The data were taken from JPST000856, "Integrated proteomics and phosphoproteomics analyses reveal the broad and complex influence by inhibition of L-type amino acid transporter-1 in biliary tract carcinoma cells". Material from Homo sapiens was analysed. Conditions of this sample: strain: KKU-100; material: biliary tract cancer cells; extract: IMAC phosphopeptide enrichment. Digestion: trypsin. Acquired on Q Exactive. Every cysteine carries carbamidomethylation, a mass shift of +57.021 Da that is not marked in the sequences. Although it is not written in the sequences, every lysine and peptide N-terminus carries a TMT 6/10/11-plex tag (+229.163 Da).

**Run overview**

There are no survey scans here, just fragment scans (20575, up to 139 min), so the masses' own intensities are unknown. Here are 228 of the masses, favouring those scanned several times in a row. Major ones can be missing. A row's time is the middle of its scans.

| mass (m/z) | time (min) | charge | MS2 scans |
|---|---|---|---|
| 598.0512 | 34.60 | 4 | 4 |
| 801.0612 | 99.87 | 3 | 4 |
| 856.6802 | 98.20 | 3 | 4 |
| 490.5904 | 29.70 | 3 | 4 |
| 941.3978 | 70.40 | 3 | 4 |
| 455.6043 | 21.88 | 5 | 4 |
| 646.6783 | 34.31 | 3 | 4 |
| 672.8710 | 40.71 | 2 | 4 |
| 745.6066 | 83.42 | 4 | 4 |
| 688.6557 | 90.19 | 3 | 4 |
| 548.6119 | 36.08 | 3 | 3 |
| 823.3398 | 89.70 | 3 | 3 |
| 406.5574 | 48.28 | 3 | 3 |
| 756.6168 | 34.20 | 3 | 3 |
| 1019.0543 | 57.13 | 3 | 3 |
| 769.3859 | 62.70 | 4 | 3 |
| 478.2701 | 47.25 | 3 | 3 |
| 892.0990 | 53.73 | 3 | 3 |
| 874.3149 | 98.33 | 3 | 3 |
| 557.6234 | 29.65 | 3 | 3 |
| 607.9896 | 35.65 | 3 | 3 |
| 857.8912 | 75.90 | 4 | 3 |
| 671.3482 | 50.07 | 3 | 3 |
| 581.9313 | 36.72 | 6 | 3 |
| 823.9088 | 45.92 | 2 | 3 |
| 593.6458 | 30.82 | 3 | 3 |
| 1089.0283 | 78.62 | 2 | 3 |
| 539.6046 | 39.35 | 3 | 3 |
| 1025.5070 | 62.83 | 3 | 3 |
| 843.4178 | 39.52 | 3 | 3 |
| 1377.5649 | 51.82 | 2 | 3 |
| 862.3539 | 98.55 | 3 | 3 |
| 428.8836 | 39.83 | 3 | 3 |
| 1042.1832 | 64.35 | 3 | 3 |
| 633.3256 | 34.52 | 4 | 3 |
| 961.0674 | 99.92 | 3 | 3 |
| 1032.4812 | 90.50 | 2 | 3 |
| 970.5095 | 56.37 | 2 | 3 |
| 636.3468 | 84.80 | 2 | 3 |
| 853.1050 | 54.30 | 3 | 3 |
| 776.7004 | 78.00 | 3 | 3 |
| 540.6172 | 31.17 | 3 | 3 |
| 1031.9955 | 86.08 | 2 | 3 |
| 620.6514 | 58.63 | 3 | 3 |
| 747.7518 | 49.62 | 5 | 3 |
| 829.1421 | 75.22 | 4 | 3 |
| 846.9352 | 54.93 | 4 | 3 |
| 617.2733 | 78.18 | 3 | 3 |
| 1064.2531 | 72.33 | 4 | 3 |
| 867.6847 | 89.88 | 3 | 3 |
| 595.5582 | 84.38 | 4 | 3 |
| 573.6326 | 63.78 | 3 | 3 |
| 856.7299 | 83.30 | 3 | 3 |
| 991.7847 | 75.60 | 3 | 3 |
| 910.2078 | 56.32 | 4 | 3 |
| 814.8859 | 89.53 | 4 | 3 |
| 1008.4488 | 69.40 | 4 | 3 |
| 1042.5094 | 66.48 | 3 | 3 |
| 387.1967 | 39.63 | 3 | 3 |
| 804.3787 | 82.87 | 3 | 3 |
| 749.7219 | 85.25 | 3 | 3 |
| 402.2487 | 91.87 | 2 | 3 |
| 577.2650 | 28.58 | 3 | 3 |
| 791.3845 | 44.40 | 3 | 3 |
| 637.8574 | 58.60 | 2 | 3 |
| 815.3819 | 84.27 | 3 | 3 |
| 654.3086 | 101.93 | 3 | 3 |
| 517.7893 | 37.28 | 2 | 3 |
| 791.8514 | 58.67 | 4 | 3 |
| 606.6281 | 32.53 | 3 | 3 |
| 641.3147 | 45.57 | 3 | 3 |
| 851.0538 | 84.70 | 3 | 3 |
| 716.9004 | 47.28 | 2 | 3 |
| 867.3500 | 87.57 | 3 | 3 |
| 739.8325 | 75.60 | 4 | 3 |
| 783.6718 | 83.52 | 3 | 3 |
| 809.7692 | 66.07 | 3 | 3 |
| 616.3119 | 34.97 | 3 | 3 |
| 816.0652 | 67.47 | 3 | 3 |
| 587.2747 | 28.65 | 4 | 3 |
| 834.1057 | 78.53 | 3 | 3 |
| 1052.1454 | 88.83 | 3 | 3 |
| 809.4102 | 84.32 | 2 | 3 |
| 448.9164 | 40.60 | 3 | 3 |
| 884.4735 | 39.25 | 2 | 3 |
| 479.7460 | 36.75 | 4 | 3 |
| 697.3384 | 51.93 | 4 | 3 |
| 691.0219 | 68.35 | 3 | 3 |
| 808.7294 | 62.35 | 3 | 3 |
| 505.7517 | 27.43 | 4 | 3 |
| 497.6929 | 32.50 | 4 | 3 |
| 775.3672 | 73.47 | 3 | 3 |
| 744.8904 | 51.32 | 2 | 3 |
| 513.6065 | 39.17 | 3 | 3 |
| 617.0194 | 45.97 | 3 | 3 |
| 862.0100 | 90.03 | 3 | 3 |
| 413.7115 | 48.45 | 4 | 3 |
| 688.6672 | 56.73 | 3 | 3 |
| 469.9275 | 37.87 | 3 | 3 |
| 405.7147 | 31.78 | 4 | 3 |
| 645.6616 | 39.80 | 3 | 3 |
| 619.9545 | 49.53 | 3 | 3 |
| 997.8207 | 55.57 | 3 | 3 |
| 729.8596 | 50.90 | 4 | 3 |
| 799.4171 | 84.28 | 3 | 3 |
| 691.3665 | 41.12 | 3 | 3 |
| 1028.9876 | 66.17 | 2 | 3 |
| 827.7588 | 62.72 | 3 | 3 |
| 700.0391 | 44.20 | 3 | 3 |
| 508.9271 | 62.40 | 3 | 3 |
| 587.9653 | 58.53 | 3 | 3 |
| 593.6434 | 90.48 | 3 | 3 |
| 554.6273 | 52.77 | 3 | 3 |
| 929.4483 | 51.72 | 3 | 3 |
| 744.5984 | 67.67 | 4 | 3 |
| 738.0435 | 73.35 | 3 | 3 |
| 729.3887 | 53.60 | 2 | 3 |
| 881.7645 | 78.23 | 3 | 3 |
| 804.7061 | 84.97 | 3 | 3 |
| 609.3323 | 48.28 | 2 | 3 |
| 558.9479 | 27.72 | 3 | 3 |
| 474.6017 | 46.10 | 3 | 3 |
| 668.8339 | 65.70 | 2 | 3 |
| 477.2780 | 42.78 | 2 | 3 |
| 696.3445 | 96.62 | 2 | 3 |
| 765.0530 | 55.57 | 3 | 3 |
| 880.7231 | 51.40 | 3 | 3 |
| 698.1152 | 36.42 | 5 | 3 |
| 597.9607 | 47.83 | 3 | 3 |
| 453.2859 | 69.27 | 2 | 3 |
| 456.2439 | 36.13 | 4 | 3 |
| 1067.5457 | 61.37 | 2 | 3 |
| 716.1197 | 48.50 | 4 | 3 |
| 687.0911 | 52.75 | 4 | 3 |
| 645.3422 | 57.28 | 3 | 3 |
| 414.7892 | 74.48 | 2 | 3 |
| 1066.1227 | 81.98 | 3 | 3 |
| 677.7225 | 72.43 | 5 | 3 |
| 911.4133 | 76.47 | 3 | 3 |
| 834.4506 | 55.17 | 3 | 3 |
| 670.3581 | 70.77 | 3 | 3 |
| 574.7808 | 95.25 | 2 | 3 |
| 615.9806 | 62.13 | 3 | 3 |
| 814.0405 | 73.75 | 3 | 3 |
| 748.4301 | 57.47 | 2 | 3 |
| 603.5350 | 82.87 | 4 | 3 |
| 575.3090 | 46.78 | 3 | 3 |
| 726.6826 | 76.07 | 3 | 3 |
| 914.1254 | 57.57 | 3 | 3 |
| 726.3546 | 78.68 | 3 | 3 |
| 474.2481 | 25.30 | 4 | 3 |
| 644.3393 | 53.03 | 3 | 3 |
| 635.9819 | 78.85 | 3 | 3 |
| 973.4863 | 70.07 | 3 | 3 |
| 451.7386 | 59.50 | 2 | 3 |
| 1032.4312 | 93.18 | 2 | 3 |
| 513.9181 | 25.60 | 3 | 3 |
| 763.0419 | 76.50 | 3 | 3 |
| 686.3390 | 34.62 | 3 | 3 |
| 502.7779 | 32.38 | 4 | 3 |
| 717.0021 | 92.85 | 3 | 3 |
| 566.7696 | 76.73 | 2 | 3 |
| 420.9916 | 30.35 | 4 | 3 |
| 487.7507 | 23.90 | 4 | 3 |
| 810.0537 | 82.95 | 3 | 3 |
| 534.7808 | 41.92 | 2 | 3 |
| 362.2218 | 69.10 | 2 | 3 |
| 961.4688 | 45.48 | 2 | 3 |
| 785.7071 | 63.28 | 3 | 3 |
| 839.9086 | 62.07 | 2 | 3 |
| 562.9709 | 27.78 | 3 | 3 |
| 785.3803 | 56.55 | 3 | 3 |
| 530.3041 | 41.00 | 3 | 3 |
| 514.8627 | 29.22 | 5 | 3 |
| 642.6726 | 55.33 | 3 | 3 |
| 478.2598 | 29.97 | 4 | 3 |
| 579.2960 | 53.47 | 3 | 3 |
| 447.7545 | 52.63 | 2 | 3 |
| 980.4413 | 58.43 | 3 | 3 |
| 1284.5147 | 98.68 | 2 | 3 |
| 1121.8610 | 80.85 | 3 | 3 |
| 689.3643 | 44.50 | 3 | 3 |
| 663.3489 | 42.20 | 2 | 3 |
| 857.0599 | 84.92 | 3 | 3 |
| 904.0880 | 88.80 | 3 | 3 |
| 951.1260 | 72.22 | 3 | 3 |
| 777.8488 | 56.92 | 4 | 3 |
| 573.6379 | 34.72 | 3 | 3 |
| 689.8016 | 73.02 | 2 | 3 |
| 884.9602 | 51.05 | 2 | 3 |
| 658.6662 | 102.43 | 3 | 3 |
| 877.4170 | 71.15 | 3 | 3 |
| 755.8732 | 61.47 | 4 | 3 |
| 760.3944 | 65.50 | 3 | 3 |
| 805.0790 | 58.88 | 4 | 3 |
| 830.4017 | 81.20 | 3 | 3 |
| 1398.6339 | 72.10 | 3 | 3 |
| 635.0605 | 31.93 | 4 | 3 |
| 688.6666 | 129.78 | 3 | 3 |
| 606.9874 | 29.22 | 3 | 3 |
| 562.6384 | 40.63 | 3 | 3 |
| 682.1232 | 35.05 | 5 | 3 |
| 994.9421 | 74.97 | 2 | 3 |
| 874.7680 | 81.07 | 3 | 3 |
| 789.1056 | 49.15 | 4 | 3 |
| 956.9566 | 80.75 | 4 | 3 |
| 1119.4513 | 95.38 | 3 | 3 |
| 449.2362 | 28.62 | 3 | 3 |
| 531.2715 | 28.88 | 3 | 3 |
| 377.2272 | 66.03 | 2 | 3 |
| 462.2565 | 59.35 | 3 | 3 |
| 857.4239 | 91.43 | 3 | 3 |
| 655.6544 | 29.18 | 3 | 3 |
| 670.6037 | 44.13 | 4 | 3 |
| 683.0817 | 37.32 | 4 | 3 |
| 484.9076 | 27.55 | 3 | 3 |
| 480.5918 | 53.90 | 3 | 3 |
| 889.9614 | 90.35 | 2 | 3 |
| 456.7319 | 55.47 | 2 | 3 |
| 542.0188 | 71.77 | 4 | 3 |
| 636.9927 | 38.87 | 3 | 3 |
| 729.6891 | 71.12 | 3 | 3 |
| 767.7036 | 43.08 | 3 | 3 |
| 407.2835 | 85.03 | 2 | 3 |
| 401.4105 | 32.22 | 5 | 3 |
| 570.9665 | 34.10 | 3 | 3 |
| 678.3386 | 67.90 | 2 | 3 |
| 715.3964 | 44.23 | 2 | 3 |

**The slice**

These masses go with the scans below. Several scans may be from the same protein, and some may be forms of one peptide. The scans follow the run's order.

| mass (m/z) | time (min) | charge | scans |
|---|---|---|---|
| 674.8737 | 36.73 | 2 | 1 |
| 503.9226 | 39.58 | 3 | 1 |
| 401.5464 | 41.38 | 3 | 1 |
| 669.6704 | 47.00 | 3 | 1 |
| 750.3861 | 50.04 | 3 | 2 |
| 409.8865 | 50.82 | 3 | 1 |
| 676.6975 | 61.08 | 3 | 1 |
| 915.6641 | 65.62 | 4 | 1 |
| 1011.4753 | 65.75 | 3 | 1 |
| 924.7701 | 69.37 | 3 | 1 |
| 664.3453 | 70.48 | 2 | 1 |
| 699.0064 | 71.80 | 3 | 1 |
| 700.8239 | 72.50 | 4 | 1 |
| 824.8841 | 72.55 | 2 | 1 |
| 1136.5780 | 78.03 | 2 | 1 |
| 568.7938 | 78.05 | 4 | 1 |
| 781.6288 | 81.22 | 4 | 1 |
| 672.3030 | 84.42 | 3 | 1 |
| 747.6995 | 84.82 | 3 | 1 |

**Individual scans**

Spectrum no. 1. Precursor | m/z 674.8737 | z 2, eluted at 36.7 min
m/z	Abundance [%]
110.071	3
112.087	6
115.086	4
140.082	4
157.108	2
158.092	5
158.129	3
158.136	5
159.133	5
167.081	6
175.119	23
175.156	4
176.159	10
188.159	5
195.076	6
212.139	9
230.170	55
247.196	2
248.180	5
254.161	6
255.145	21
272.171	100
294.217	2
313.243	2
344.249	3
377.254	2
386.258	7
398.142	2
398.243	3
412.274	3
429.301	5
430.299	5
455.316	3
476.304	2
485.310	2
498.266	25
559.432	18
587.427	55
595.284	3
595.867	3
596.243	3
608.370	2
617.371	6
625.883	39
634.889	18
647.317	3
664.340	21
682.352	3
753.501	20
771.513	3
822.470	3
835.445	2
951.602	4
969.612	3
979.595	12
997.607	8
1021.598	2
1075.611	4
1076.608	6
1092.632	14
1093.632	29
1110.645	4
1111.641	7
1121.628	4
Suggested sequence: KPS(ph)PEPR
How sure: strong
Protein: Tight junction protein 2 (TJP2, Q9UDY2)
Labelled peaks: 175.119 y1; 272.171 y2; 498.266 y4; 587.427 b1; 157.108 y1-H2O; 158.092 y1-NH3; 254.161 y2-H2O; 255.145 y2-NH3; 664.340 y6-H3PO4; 753.501 b3-H3PO4; 979.595 b5-H3PO4; 559.432 a1; 625.883 parent-H3PO4²⁺; 112.087 Imm-R-NH3; 230.170 intact tag

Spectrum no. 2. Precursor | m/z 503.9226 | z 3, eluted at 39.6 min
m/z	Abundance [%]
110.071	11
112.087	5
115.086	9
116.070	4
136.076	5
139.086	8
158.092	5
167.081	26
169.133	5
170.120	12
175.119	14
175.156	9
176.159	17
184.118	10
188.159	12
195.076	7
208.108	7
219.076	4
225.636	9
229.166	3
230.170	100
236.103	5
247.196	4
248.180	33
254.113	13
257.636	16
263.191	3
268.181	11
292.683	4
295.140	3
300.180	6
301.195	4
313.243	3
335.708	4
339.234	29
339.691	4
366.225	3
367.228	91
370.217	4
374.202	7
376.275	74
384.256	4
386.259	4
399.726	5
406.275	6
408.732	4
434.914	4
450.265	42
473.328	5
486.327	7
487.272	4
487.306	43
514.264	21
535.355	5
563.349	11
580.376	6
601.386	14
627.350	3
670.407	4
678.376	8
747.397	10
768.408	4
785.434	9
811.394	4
Suggested sequence: HM(ox)LDS(ph)PQK
How sure: very strong
Protein: SMC5-SMC6 complex localization factor protein 2 (SLF2, Q8IX21)
Labelled peaks: 376.275 y1; 601.386 y3; 301.195 y3²⁺; 295.140 y5³⁺; 367.228 b1; 184.118 b1²⁺; 514.264 b2; 257.636 b2²⁺; 627.350 b3; 487.306 y2-NH3; 292.683 y3-NH3²⁺; 670.407 y4-H3PO4; 335.708 y4-H3PO4²⁺; 785.434 y5-H3PO4; 450.265 b2-CH4SO; 563.349 b3-CH4SO; 678.376 b4-CH4SO; 811.394 b5-H3PO4; 339.234 a1; 110.071 Imm-H; 230.170 intact tag

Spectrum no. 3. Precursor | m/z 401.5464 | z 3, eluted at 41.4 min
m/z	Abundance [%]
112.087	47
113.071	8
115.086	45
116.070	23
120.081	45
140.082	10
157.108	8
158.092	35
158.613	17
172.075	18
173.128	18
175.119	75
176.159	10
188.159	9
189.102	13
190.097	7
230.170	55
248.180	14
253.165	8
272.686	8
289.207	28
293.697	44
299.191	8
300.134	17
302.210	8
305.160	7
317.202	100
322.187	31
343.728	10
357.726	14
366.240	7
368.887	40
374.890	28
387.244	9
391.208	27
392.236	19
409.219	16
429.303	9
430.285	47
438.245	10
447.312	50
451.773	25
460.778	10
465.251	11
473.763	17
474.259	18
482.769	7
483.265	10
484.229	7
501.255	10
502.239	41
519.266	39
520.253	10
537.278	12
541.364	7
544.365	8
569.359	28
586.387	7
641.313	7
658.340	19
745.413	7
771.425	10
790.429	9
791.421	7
Suggested sequence: SLRQS(ph)FR
How sure: very strong
Protein: LLGL scribble cell polarity complex component 2 (LLGL2, Q6P1M3) (or a close relative)
Labelled peaks: 175.119 y1; 322.187 y2; 317.202 b1; 430.285 b2; 586.387 b3; 293.697 b3²⁺; 357.726 b4²⁺; 157.108 y1-H2O; 158.092 y1-NH3; 305.160 y2-NH3; 391.208 y3-H3PO4; 519.266 y4-H3PO4; 569.359 b3-NH3; 392.236 b5-H3PO4²⁺; 289.207 a1; 368.887 parent-H3PO4³⁺; 112.087 Imm-R-NH3; 120.081 Imm-F; 230.170 intact tag

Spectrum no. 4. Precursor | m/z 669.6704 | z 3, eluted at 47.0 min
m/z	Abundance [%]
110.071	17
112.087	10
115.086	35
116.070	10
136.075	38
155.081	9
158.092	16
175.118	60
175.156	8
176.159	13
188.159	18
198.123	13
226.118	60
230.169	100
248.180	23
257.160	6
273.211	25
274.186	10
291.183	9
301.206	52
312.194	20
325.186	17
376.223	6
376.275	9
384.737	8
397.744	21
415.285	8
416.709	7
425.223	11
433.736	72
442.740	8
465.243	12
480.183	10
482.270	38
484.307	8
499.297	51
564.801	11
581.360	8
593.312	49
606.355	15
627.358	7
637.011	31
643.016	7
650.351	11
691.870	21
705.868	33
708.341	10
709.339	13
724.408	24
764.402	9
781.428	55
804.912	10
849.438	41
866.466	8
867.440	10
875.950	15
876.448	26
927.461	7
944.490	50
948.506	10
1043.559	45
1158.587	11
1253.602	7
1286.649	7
Suggested sequence: APS(ph)RQDVYGPQPQVR
How sure: very strong
Protein: Catenin delta-1 (CTNND1, O60716)
Labelled peaks: 175.118 y1; 274.186 y2; 499.297 y4; 627.358 y5; 724.408 y6; 781.428 y7; 944.490 y8; 1043.559 y9; 1158.587 y10; 1286.649 y11; 301.206 b1; 158.092 y1-NH3; 257.160 y2-NH3; 482.270 y4-NH3; 764.402 y7-NH3; 927.461 y8-NH3; 804.912 y14-H3PO4²⁺; 312.194 b4-H3PO4²⁺; 376.223 b5-H3PO4²⁺; 866.466 b6-H3PO4; 433.736 b6-H3PO4²⁺; 564.801 b8-H3PO4²⁺; 593.312 b9-H3PO4²⁺; 705.868 b11-H3PO4²⁺; 273.211 a1; 637.011 parent-H3PO4³⁺; 155.081 internal-GP; 198.123 internal-PQ-CO; 226.118 internal-PQ; 325.186 internal-PQV; 112.087 Imm-R-NH3; 136.075 Imm-Y; 230.169 intact tag

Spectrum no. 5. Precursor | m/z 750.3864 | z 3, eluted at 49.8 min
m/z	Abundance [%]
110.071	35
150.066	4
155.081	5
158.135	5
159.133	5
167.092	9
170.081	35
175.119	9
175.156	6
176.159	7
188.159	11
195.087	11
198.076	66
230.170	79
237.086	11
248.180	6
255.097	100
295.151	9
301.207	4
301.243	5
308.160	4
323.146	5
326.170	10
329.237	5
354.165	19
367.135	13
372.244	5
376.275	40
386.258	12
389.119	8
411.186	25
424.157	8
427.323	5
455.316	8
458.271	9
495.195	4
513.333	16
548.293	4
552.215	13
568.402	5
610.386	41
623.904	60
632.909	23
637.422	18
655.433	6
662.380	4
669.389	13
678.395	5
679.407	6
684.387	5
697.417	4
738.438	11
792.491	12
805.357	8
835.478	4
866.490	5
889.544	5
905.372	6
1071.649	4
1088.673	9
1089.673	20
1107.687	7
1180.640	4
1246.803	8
Suggested sequence: unidentified

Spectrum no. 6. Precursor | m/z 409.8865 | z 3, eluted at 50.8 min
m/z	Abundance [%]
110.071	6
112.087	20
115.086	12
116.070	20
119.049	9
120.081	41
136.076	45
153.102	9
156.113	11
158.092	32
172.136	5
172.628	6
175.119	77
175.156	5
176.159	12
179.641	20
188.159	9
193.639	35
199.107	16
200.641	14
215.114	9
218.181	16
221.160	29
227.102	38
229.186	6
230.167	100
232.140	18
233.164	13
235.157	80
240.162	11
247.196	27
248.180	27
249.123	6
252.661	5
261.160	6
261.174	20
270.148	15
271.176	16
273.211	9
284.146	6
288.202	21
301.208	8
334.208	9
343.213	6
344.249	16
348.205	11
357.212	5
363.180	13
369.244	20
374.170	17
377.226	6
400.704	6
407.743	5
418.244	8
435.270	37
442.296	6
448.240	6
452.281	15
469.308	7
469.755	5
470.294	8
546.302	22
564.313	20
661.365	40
Suggested sequence: RT(ph)PEFLR
How sure: very strong
Protein: Elongation factor 1-gamma (EEF1G, P26641)
Labelled peaks: 175.119 y1; 288.202 y2; 435.270 y3; 564.313 y4; 661.365 y5; 193.639 b1²⁺; 284.146 b2²⁺; 158.092 y1-NH3; 271.176 y2-NH3; 418.244 y3-NH3; 546.302 y4-H2O; 469.308 b2-H3PO4; 235.157 b2-H3PO4²⁺; 348.205 b4-H3PO4²⁺; 377.226 parent-H3PO4³⁺; 374.170 internal-PEF; 112.087 Imm-R-NH3; 120.081 Imm-F

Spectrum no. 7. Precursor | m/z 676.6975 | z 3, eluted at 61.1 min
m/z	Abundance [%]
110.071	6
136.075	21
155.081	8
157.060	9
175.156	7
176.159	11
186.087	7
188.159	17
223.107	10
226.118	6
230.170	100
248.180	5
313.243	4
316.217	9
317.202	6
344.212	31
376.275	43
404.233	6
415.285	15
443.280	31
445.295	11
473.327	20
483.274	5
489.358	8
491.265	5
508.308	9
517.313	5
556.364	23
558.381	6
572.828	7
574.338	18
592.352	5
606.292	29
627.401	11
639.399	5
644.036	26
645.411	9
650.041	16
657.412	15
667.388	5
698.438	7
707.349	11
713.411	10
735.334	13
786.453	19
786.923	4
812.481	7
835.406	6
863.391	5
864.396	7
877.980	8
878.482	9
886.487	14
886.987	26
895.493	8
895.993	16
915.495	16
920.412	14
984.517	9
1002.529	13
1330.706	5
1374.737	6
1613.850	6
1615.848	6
Suggested sequence: NVLTEESVVRES(ph)K
How sure: strong
Competing matches: NVLTEES(ph)VVRESK - very weak
Positional isomers that this scan does not fully resolve.
Protein: C5a anaphylatoxin chemotactic receptor 1 (C5AR1, P21730)
Labelled peaks (best match): 376.275 y1; 344.212 b1; 443.280 b2; 556.364 b3; 657.412 b4; 786.453 b5; 915.495 b6; 1002.529 b7; 445.295 y2-H3PO4; 574.338 y3-H3PO4; 508.308 y7-H3PO4²⁺; 572.828 y8-H3PO4²⁺; 1374.737 y10-H3PO4; 639.399 b4-H2O; 984.517 b7-H2O; 316.217 a1; 415.285 a2; 644.036 parent-H3PO4³⁺; 230.170 intact tag

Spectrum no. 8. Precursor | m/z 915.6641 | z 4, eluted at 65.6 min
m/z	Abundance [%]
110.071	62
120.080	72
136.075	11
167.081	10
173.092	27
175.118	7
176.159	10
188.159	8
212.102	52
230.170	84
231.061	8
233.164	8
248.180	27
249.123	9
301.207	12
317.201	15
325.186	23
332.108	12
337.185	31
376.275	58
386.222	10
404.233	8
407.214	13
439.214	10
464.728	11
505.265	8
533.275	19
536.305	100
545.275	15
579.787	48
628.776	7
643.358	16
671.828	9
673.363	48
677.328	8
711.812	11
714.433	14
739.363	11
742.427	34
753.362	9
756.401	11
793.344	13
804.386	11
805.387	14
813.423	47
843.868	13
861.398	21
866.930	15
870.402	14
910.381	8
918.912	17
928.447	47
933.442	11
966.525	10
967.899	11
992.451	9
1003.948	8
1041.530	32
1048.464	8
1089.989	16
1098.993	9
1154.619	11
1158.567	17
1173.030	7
Suggested sequence: SSEGSQQRS(ph)PSYTN(deam)DSTATFIIDGM(ox)HCK
How sure: strong
Protein: Copper-transporting ATPase 1 (ATP7A, Q04656)
Labelled peaks: 376.275 y1; 536.305 y2; 673.363 y3; 337.185 y3²⁺; 439.214 y5²⁺; 992.451 y6; 317.201 b1; 404.233 b2; 533.275 b3; 677.328 b5; 805.387 b6; 933.442 b7; 545.275 b8²⁺; 628.776 b9²⁺; 910.381 b14²⁺; 967.899 b15²⁺; 756.401 y4-CH4SO; 813.423 y5-CH4SO; 407.214 y5-CH4SO²⁺; 928.447 y6-CH4SO; 1041.530 y7-CH4SO; 1154.619 y8-CH4SO; 386.222 b2-H2O; 1158.567 b9-H3PO4; 579.787 b9-H3PO4²⁺; 671.828 b11-H3PO4²⁺; 711.812 b11-H2O²⁺; 753.362 b12-H3PO4²⁺; 793.344 b12-H2O²⁺; 843.868 b13-H2O²⁺; 861.398 b14-H3PO4²⁺; 918.912 b15-H3PO4²⁺; 1048.464 b18-H3PO4²⁺; 1098.993 b19-H3PO4²⁺; 173.092 internal-TA; 231.061 internal-N(deam)D; 249.123 internal-TF; 332.108 internal-TN(deam)D; 110.071 Imm-H; 120.080 Imm-F; 136.075 Imm-Y; 230.170 intact tag

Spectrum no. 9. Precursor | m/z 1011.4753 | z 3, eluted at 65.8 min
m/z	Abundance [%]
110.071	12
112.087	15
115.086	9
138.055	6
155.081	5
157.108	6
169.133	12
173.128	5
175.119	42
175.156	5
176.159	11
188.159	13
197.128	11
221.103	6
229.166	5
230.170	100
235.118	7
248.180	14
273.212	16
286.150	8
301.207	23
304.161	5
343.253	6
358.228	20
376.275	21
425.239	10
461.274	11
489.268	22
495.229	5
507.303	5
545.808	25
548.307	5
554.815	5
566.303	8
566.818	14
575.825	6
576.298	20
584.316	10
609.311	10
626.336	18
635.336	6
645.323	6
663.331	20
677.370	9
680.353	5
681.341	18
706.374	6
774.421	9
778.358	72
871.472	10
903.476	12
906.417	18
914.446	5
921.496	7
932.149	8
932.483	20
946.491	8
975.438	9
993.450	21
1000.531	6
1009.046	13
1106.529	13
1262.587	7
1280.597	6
Suggested sequence: unidentified

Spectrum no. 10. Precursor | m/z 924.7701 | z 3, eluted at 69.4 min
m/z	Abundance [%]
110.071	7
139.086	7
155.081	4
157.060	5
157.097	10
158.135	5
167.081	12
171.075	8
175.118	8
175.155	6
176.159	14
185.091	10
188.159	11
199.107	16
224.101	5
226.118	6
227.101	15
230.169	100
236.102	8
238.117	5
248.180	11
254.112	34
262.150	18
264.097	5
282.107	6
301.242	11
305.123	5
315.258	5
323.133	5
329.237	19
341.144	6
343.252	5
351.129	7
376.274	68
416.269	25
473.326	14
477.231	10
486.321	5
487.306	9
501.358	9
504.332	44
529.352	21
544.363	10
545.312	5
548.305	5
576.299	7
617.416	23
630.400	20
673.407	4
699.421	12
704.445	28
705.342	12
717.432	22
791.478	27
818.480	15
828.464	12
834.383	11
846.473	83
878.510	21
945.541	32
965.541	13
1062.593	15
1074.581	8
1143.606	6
Suggested sequence: VSITSEVES(ph)TSNS(ph)PSSSSLQK
How sure: weak
Competing matches: VSITSEVESTS(ph)NS(ph)PSSSSLQK - very weak; VSITSEVEST(ph)SNS(ph)PSSSSLQK - very weak; VSITSEVES(ph)TS(ph)NSPSSSSLQK - very weak
Positional isomers that this scan does not fully resolve.
Protein: Copper-transporting ATPase 1 (ATP7A, Q04656)
Labelled peaks (best match): 376.274 y1; 504.332 y2; 617.416 y3; 704.445 y4; 791.478 y5; 878.510 y6; 965.541 y7; 1062.593 y8; 329.237 b1; 416.269 b2; 529.352 b3; 630.400 b4; 717.432 b5; 846.473 b6; 945.541 b7; 1074.581 b8; 486.321 y2-H2O; 487.306 y2-NH3; 699.421 b5-H2O; 828.464 b6-H2O; 1143.606 b9-H3PO4; 301.242 a1; 501.358 a3; 818.480 a6; 157.097 internal-PS-CO; 167.081 internal-PS-H2O; 185.091 internal-PS; 230.169 intact tag

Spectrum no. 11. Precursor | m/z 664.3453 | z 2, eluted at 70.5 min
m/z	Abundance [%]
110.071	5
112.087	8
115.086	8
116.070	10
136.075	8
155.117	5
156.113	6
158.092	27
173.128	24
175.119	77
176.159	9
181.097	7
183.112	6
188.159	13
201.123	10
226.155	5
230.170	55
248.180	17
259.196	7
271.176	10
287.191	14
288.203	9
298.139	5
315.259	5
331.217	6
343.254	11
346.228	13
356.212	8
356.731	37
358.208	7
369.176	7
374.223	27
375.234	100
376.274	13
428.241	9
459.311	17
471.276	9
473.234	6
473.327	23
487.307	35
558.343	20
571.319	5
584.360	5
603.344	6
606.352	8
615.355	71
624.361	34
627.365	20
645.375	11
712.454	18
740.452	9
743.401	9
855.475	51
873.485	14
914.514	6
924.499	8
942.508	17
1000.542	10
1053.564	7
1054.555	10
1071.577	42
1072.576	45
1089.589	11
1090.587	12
Suggested sequence: GSLAS(ph)LDSLR
How sure: very strong
Protein: Catenin delta-1 (CTNND1, O60716)
Labelled peaks: 175.119 y1; 288.203 y2; 375.234 y3; 603.344 y5; 287.191 b1; 374.223 b2; 487.307 b3; 558.343 b4; 158.092 y1-NH3; 271.176 y2-NH3; 358.208 y3-NH3; 473.234 y4-NH3; 743.401 y7-H3PO4; 356.212 b2-H2O; 627.365 b5-H3PO4; 740.452 b6-H3PO4; 855.475 b7-H3PO4; 942.508 b8-H3PO4; 259.196 a1; 346.228 a2; 459.311 a3; 615.355 parent-H3PO4²⁺; 173.128 internal-SL-CO; 183.112 internal-SL-H2O; 201.123 internal-SL; 112.087 Imm-R-NH3; 230.170 intact tag

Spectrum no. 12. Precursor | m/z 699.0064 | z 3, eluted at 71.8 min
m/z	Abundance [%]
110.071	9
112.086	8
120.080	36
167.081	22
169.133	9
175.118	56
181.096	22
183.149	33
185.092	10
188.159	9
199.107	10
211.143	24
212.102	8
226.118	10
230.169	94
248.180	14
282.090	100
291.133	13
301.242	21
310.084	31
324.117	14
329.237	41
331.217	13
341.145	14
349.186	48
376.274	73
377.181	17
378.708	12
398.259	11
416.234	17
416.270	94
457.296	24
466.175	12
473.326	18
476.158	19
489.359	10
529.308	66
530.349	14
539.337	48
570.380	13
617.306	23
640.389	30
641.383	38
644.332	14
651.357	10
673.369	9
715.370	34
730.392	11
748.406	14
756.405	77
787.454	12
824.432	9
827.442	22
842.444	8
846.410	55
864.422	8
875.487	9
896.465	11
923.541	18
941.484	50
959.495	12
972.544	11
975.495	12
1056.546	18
Suggested sequence: VSPQDANPLMAN(deam)GT(ph)LTR
How sure: strong
Protein: Catenin delta-1 (CTNND1, O60716)
Labelled peaks: 175.118 y1; 329.237 b1; 416.270 b2; 641.383 b4; 756.405 b5; 827.442 b6; 941.484 b7; 529.308 y5-H3PO4; 644.332 y6-H3PO4; 715.370 y7-H3PO4; 846.410 y8-H3PO4; 959.495 y9-H3PO4; 1056.546 y10-H3PO4; 398.259 b2-H2O; 301.242 a1; 341.145 internal-PQD; 112.086 Imm-R-NH3; 230.169 intact tag

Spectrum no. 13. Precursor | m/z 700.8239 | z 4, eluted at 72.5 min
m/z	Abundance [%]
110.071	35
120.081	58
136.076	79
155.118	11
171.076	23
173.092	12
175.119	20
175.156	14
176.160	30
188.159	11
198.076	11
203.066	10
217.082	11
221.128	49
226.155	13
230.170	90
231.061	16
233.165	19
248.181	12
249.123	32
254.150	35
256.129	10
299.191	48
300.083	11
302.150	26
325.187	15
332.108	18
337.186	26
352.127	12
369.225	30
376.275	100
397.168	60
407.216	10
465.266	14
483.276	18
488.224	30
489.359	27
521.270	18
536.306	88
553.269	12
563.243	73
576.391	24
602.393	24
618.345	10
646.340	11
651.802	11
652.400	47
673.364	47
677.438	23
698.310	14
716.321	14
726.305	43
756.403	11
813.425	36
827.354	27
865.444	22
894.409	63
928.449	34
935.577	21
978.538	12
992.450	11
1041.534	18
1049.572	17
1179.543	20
Suggested sequence: S(ph)PSYTNDSTATFIIDGM(ox)HCK via the M+1 peak
How sure: moderate
Competing matches: S(ph)PSYTN(deam)DSTATFIIDGM(ox)HCK - very weak
The 1 Da shift has two readings: isotope or deamidation.
Protein: Copper-transporting ATPase 1 (ATP7A, Q04656)
Labelled peaks (best match): 376.275 y1; 536.306 y2; 673.364 y3; 337.186 y3²⁺; 992.450 y6; 553.269 y7²⁺; 397.168 b1; 756.403 y4-CH4SO; 813.425 y5-CH4SO; 928.449 y6-CH4SO; 1041.534 y7-CH4SO; 521.270 y7-CH4SO²⁺; 483.276 b3-H3PO4; 563.243 b3-H2O; 646.340 b4-H3PO4; 726.305 b4-H2O; 827.354 b5-H2O; 110.071 Imm-H; 120.081 Imm-F; 136.076 Imm-Y; 230.170 intact tag

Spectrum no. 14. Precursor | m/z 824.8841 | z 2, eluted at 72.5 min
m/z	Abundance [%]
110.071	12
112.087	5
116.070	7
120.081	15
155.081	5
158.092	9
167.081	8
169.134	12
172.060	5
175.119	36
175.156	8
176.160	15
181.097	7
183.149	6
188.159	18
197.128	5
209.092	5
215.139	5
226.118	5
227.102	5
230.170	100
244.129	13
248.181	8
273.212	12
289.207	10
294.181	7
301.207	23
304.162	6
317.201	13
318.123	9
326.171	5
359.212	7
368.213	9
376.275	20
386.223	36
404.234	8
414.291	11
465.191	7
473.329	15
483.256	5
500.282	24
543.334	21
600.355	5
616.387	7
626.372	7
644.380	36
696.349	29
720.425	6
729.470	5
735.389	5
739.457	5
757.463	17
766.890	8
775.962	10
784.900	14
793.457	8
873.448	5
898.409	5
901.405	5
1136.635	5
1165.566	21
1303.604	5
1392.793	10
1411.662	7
Suggested sequence: SS(ph)PGLSDTIFCR
How sure: strong
Protein: Ubiquitin carboxyl-terminal hydrolase MINDY-3 (MINDY3, Q9H8M7)
Labelled peaks: 175.119 y1; 696.349 y5; 898.409 y7; 1165.566 y10; 317.201 b1; 158.092 y1-NH3; 318.123 y2-NH3; 465.191 y3-NH3; 386.223 b2-H3PO4; 289.207 a1; 112.087 Imm-R-NH3; 120.081 Imm-F; 230.170 intact tag

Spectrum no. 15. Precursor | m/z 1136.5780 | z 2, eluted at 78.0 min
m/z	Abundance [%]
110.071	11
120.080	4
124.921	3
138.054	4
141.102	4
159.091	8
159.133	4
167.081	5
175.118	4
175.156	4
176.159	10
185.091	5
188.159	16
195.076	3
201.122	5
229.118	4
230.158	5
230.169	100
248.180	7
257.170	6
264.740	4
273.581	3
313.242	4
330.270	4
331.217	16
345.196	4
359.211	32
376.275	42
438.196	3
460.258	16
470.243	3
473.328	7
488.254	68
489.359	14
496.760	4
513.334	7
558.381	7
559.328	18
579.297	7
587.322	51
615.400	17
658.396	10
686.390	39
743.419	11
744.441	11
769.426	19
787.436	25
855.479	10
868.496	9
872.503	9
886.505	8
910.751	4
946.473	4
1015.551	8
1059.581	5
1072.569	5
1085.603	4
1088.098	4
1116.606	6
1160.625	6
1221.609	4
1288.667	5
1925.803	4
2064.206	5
Suggested sequence: EEVVTVETWQEGS(ph)LK
How sure: very strong
Protein: Glutathione S-transferase P (GSTP1, P09211)
Labelled peaks: 376.275 y1; 489.359 y2; 359.211 b1; 488.254 b2; 587.322 b3; 686.390 b4; 787.436 b5; 886.505 b6; 1015.551 b7; 558.381 y3-H3PO4; 615.400 y4-H3PO4; 744.441 y5-H3PO4; 872.503 y6-H3PO4; 1288.667 y9-H3PO4; 470.243 b2-H2O; 769.426 b5-H2O; 868.496 b6-H2O; 331.217 a1; 460.258 a2; 559.328 a3; 658.396 a4; 201.122 internal-VT; 229.118 internal-EV; 159.091 Imm-W; 230.169 intact tag

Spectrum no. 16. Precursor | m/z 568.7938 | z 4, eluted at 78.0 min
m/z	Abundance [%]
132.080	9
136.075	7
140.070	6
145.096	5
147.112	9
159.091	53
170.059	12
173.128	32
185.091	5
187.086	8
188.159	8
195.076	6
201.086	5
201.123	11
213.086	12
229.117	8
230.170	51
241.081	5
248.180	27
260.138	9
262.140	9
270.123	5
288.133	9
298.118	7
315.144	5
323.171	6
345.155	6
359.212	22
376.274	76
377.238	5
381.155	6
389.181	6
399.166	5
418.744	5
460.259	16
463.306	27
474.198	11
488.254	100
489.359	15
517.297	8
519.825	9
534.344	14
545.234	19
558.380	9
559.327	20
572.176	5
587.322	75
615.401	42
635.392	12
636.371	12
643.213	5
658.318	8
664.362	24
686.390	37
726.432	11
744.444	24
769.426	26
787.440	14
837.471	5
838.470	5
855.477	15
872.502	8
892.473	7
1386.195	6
Same neutral mass as scan 15, at another charge and at about the same time. The peaks in common include that scan's b1, b2, b3, b4, b5, y1 and y2.
Suggested sequence: EEVVTVETWQEGS(ph)LK
How sure: very strong
Protein: Glutathione S-transferase P (GSTP1, P09211)
Labelled peaks: 376.274 y1; 489.359 y2; 359.212 b1; 488.254 b2; 587.322 b3; 686.390 b4; 787.440 b5; 558.380 y3-H3PO4; 615.401 y4-H3PO4; 744.444 y5-H3PO4; 872.502 y6-H3PO4; 769.426 b5-H2O; 460.259 a2; 559.327 a3; 173.128 internal-VT-CO; 201.123 internal-VT; 229.117 internal-EV; 260.138 internal-TW-CO; 270.123 internal-TW-H2O; 288.133 internal-TW; 315.144 internal-WQ; 545.234 internal-ETWQ; 159.091 Imm-W; 230.170 intact tag

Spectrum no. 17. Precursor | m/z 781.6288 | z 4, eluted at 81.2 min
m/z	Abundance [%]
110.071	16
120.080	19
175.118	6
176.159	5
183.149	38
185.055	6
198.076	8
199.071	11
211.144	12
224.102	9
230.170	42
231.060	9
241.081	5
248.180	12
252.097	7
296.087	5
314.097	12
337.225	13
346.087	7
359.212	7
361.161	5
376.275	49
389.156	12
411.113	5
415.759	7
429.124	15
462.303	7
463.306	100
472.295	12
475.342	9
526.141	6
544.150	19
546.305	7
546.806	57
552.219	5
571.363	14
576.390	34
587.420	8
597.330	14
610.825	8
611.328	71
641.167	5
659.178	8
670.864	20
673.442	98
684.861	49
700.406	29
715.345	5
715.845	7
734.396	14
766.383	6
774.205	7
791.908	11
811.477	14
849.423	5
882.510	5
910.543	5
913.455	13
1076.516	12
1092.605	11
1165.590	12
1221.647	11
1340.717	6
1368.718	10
Suggested sequence: KGGEFDEFVNDDT(ph)DDDLPISK
How sure: very strong
Protein: RNA polymerase-associated protein CTR9 homolog (CTR9, Q6PD62)
Labelled peaks: 376.275 y1; 463.306 y2; 576.390 y3; 673.442 y4; 337.225 y4²⁺; 587.420 b1; 415.759 b4²⁺; 1092.605 b6; 546.806 b6²⁺; 1221.647 b7; 611.328 b7²⁺; 1368.718 b8; 684.861 b8²⁺; 734.396 b9²⁺; 1340.717 a8; 183.149 internal-LP-CO; 211.144 internal-LP; 231.060 internal-DD; 346.087 internal-DDD; 120.080 Imm-F; 230.170 intact tag

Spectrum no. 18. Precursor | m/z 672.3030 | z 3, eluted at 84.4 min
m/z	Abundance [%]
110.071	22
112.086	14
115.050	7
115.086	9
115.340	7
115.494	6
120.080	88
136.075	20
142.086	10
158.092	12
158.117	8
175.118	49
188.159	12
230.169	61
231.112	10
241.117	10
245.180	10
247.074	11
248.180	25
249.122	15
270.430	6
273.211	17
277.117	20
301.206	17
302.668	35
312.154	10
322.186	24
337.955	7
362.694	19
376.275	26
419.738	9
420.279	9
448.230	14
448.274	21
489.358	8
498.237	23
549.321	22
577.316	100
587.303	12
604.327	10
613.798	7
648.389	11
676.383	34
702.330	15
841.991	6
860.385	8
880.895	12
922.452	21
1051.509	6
Suggested sequence: AFEVMDEFDGRS(ph)FR
How sure: very strong
Protein: Tight junction protein 2 (TJP2, Q9UDY2)
Labelled peaks: 175.118 y1; 322.186 y2; 301.206 b1; 448.274 b2; 577.316 b3; 676.383 b4; 922.452 b6; 158.092 y1-NH3; 604.327 y5-H3PO4; 302.668 y5-H3PO4²⁺; 498.237 y8-H3PO4²⁺; 273.211 a1; 420.279 a2; 549.321 a3; 648.389 a4; 247.074 internal-MD; 249.122 internal-FE-CO; 277.117 internal-FE; 112.086 Imm-R-NH3; 120.080 Imm-F; 230.169 intact tag

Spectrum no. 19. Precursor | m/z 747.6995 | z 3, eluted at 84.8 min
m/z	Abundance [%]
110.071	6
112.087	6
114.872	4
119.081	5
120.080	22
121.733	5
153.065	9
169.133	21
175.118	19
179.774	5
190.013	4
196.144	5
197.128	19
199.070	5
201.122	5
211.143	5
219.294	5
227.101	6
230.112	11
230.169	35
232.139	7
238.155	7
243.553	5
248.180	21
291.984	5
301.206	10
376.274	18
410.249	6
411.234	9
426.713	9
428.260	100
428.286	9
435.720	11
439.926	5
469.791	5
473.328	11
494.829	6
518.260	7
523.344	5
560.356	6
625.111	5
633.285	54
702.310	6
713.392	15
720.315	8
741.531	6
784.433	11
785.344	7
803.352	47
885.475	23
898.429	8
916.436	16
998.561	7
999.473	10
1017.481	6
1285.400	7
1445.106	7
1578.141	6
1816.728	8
Suggested sequence: ACGDST(ph)LTQITAGLDPVGR
How sure: moderate
Competing matches: ACGDSTLT(ph)QITAGLDPVGR - very weak
Positional isomers that this scan does not fully resolve.
Protein: Guanine nucleotide-binding protein G(I)/G(S)/G(T) subunit beta-2 (GNB2, P62879)
Labelled peaks (best match): 175.118 y1; 232.139 y2; 428.260 y4; 713.392 y7; 784.433 y8; 885.475 y9; 998.561 y10; 301.206 b1; 518.260 b3; 633.285 b4; 720.315 b5; 410.249 y4-H2O; 411.234 y4-NH3; 702.310 b5-H2O; 803.352 b6-H3PO4; 916.436 b7-H3PO4; 1017.481 b8-H3PO4; 169.133 internal-PV-CO; 197.128 internal-PV; 230.112 internal-TQ; 112.087 Imm-R-NH3; 230.169 intact tag

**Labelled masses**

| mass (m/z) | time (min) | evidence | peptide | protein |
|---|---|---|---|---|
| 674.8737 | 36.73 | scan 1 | KPS(ph)PEPR | TJP2 |
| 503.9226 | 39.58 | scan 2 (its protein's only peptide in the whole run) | HM(ox)LDS(ph)PQK | SLF2 (rests on one peptide) |
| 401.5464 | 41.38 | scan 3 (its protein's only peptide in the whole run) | SLRQS(ph)FR | LLGL2 (or a close relative) (rests on one peptide) |
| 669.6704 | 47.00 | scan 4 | APS(ph)RQDVYGPQPQVR | CTNND1 |
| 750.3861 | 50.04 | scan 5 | unassigned | - |
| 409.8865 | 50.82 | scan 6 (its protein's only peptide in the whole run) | RT(ph)PEFLR | EEF1G (rests on one peptide) |
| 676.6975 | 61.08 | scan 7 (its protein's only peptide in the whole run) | NVLTEESVVRES(ph)K (site uncertain) | C5AR1 (rests on one peptide) |
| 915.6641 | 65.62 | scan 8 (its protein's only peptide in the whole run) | SSEGSQQRS(ph)PSYTN(deam)DSTATFIIDGM(ox)HCK | ATP7A (rests on one peptide) |
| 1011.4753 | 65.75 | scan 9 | unassigned | - |
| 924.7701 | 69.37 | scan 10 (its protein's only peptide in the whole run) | VSITSEVES(ph)TSNS(ph)PSSSSLQK (site uncertain) | ATP7A (rests on one peptide) |
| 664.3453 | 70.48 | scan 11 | GSLAS(ph)LDSLR | CTNND1 |
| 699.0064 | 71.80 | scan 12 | VSPQDANPLMAN(deam)GT(ph)LTR | CTNND1 |
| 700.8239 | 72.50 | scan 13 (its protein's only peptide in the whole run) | S(ph)PSYTNDSTATFIIDGM(ox)HCK via the M+1 peak (uncertain) | ATP7A (rests on one peptide) |
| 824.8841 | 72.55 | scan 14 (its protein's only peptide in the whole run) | SS(ph)PGLSDTIFCR | MINDY3 (rests on one peptide) |
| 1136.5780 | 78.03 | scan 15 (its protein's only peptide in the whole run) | EEVVTVETWQEGS(ph)LK | GSTP1 (rests on one peptide) |
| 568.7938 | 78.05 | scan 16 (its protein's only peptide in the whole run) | EEVVTVETWQEGS(ph)LK | GSTP1 (rests on one peptide) |
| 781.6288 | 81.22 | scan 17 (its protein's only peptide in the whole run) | KGGEFDEFVNDDT(ph)DDDLPISK | CTR9 (rests on one peptide) |
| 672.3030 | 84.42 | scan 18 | AFEVMDEFDGRS(ph)FR | TJP2 |
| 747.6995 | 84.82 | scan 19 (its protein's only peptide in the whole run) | ACGDST(ph)LTQITAGLDPVGR (site uncertain) | GNB2 (rests on one peptide) |

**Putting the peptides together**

- Scans 1 and 18: 2 peptides of Tight junction protein 2 (TJP2, Q9UDY2). These scans cover residues 139-152 and 964-970 of its 1190 residues.
- Scans 4, 11 and 12: 3 peptides of Catenin delta-1 (CTNND1, O60716). These scans cover residues 46-62, 250-264 and 345-354 of its 968 residues.
- Scans 8, 10 and 13: 3 peptides of Copper-transporting ATPase 1 (ATP7A, Q04656). These scans cover residues 262-289 and 345-365 of its 1500 residues.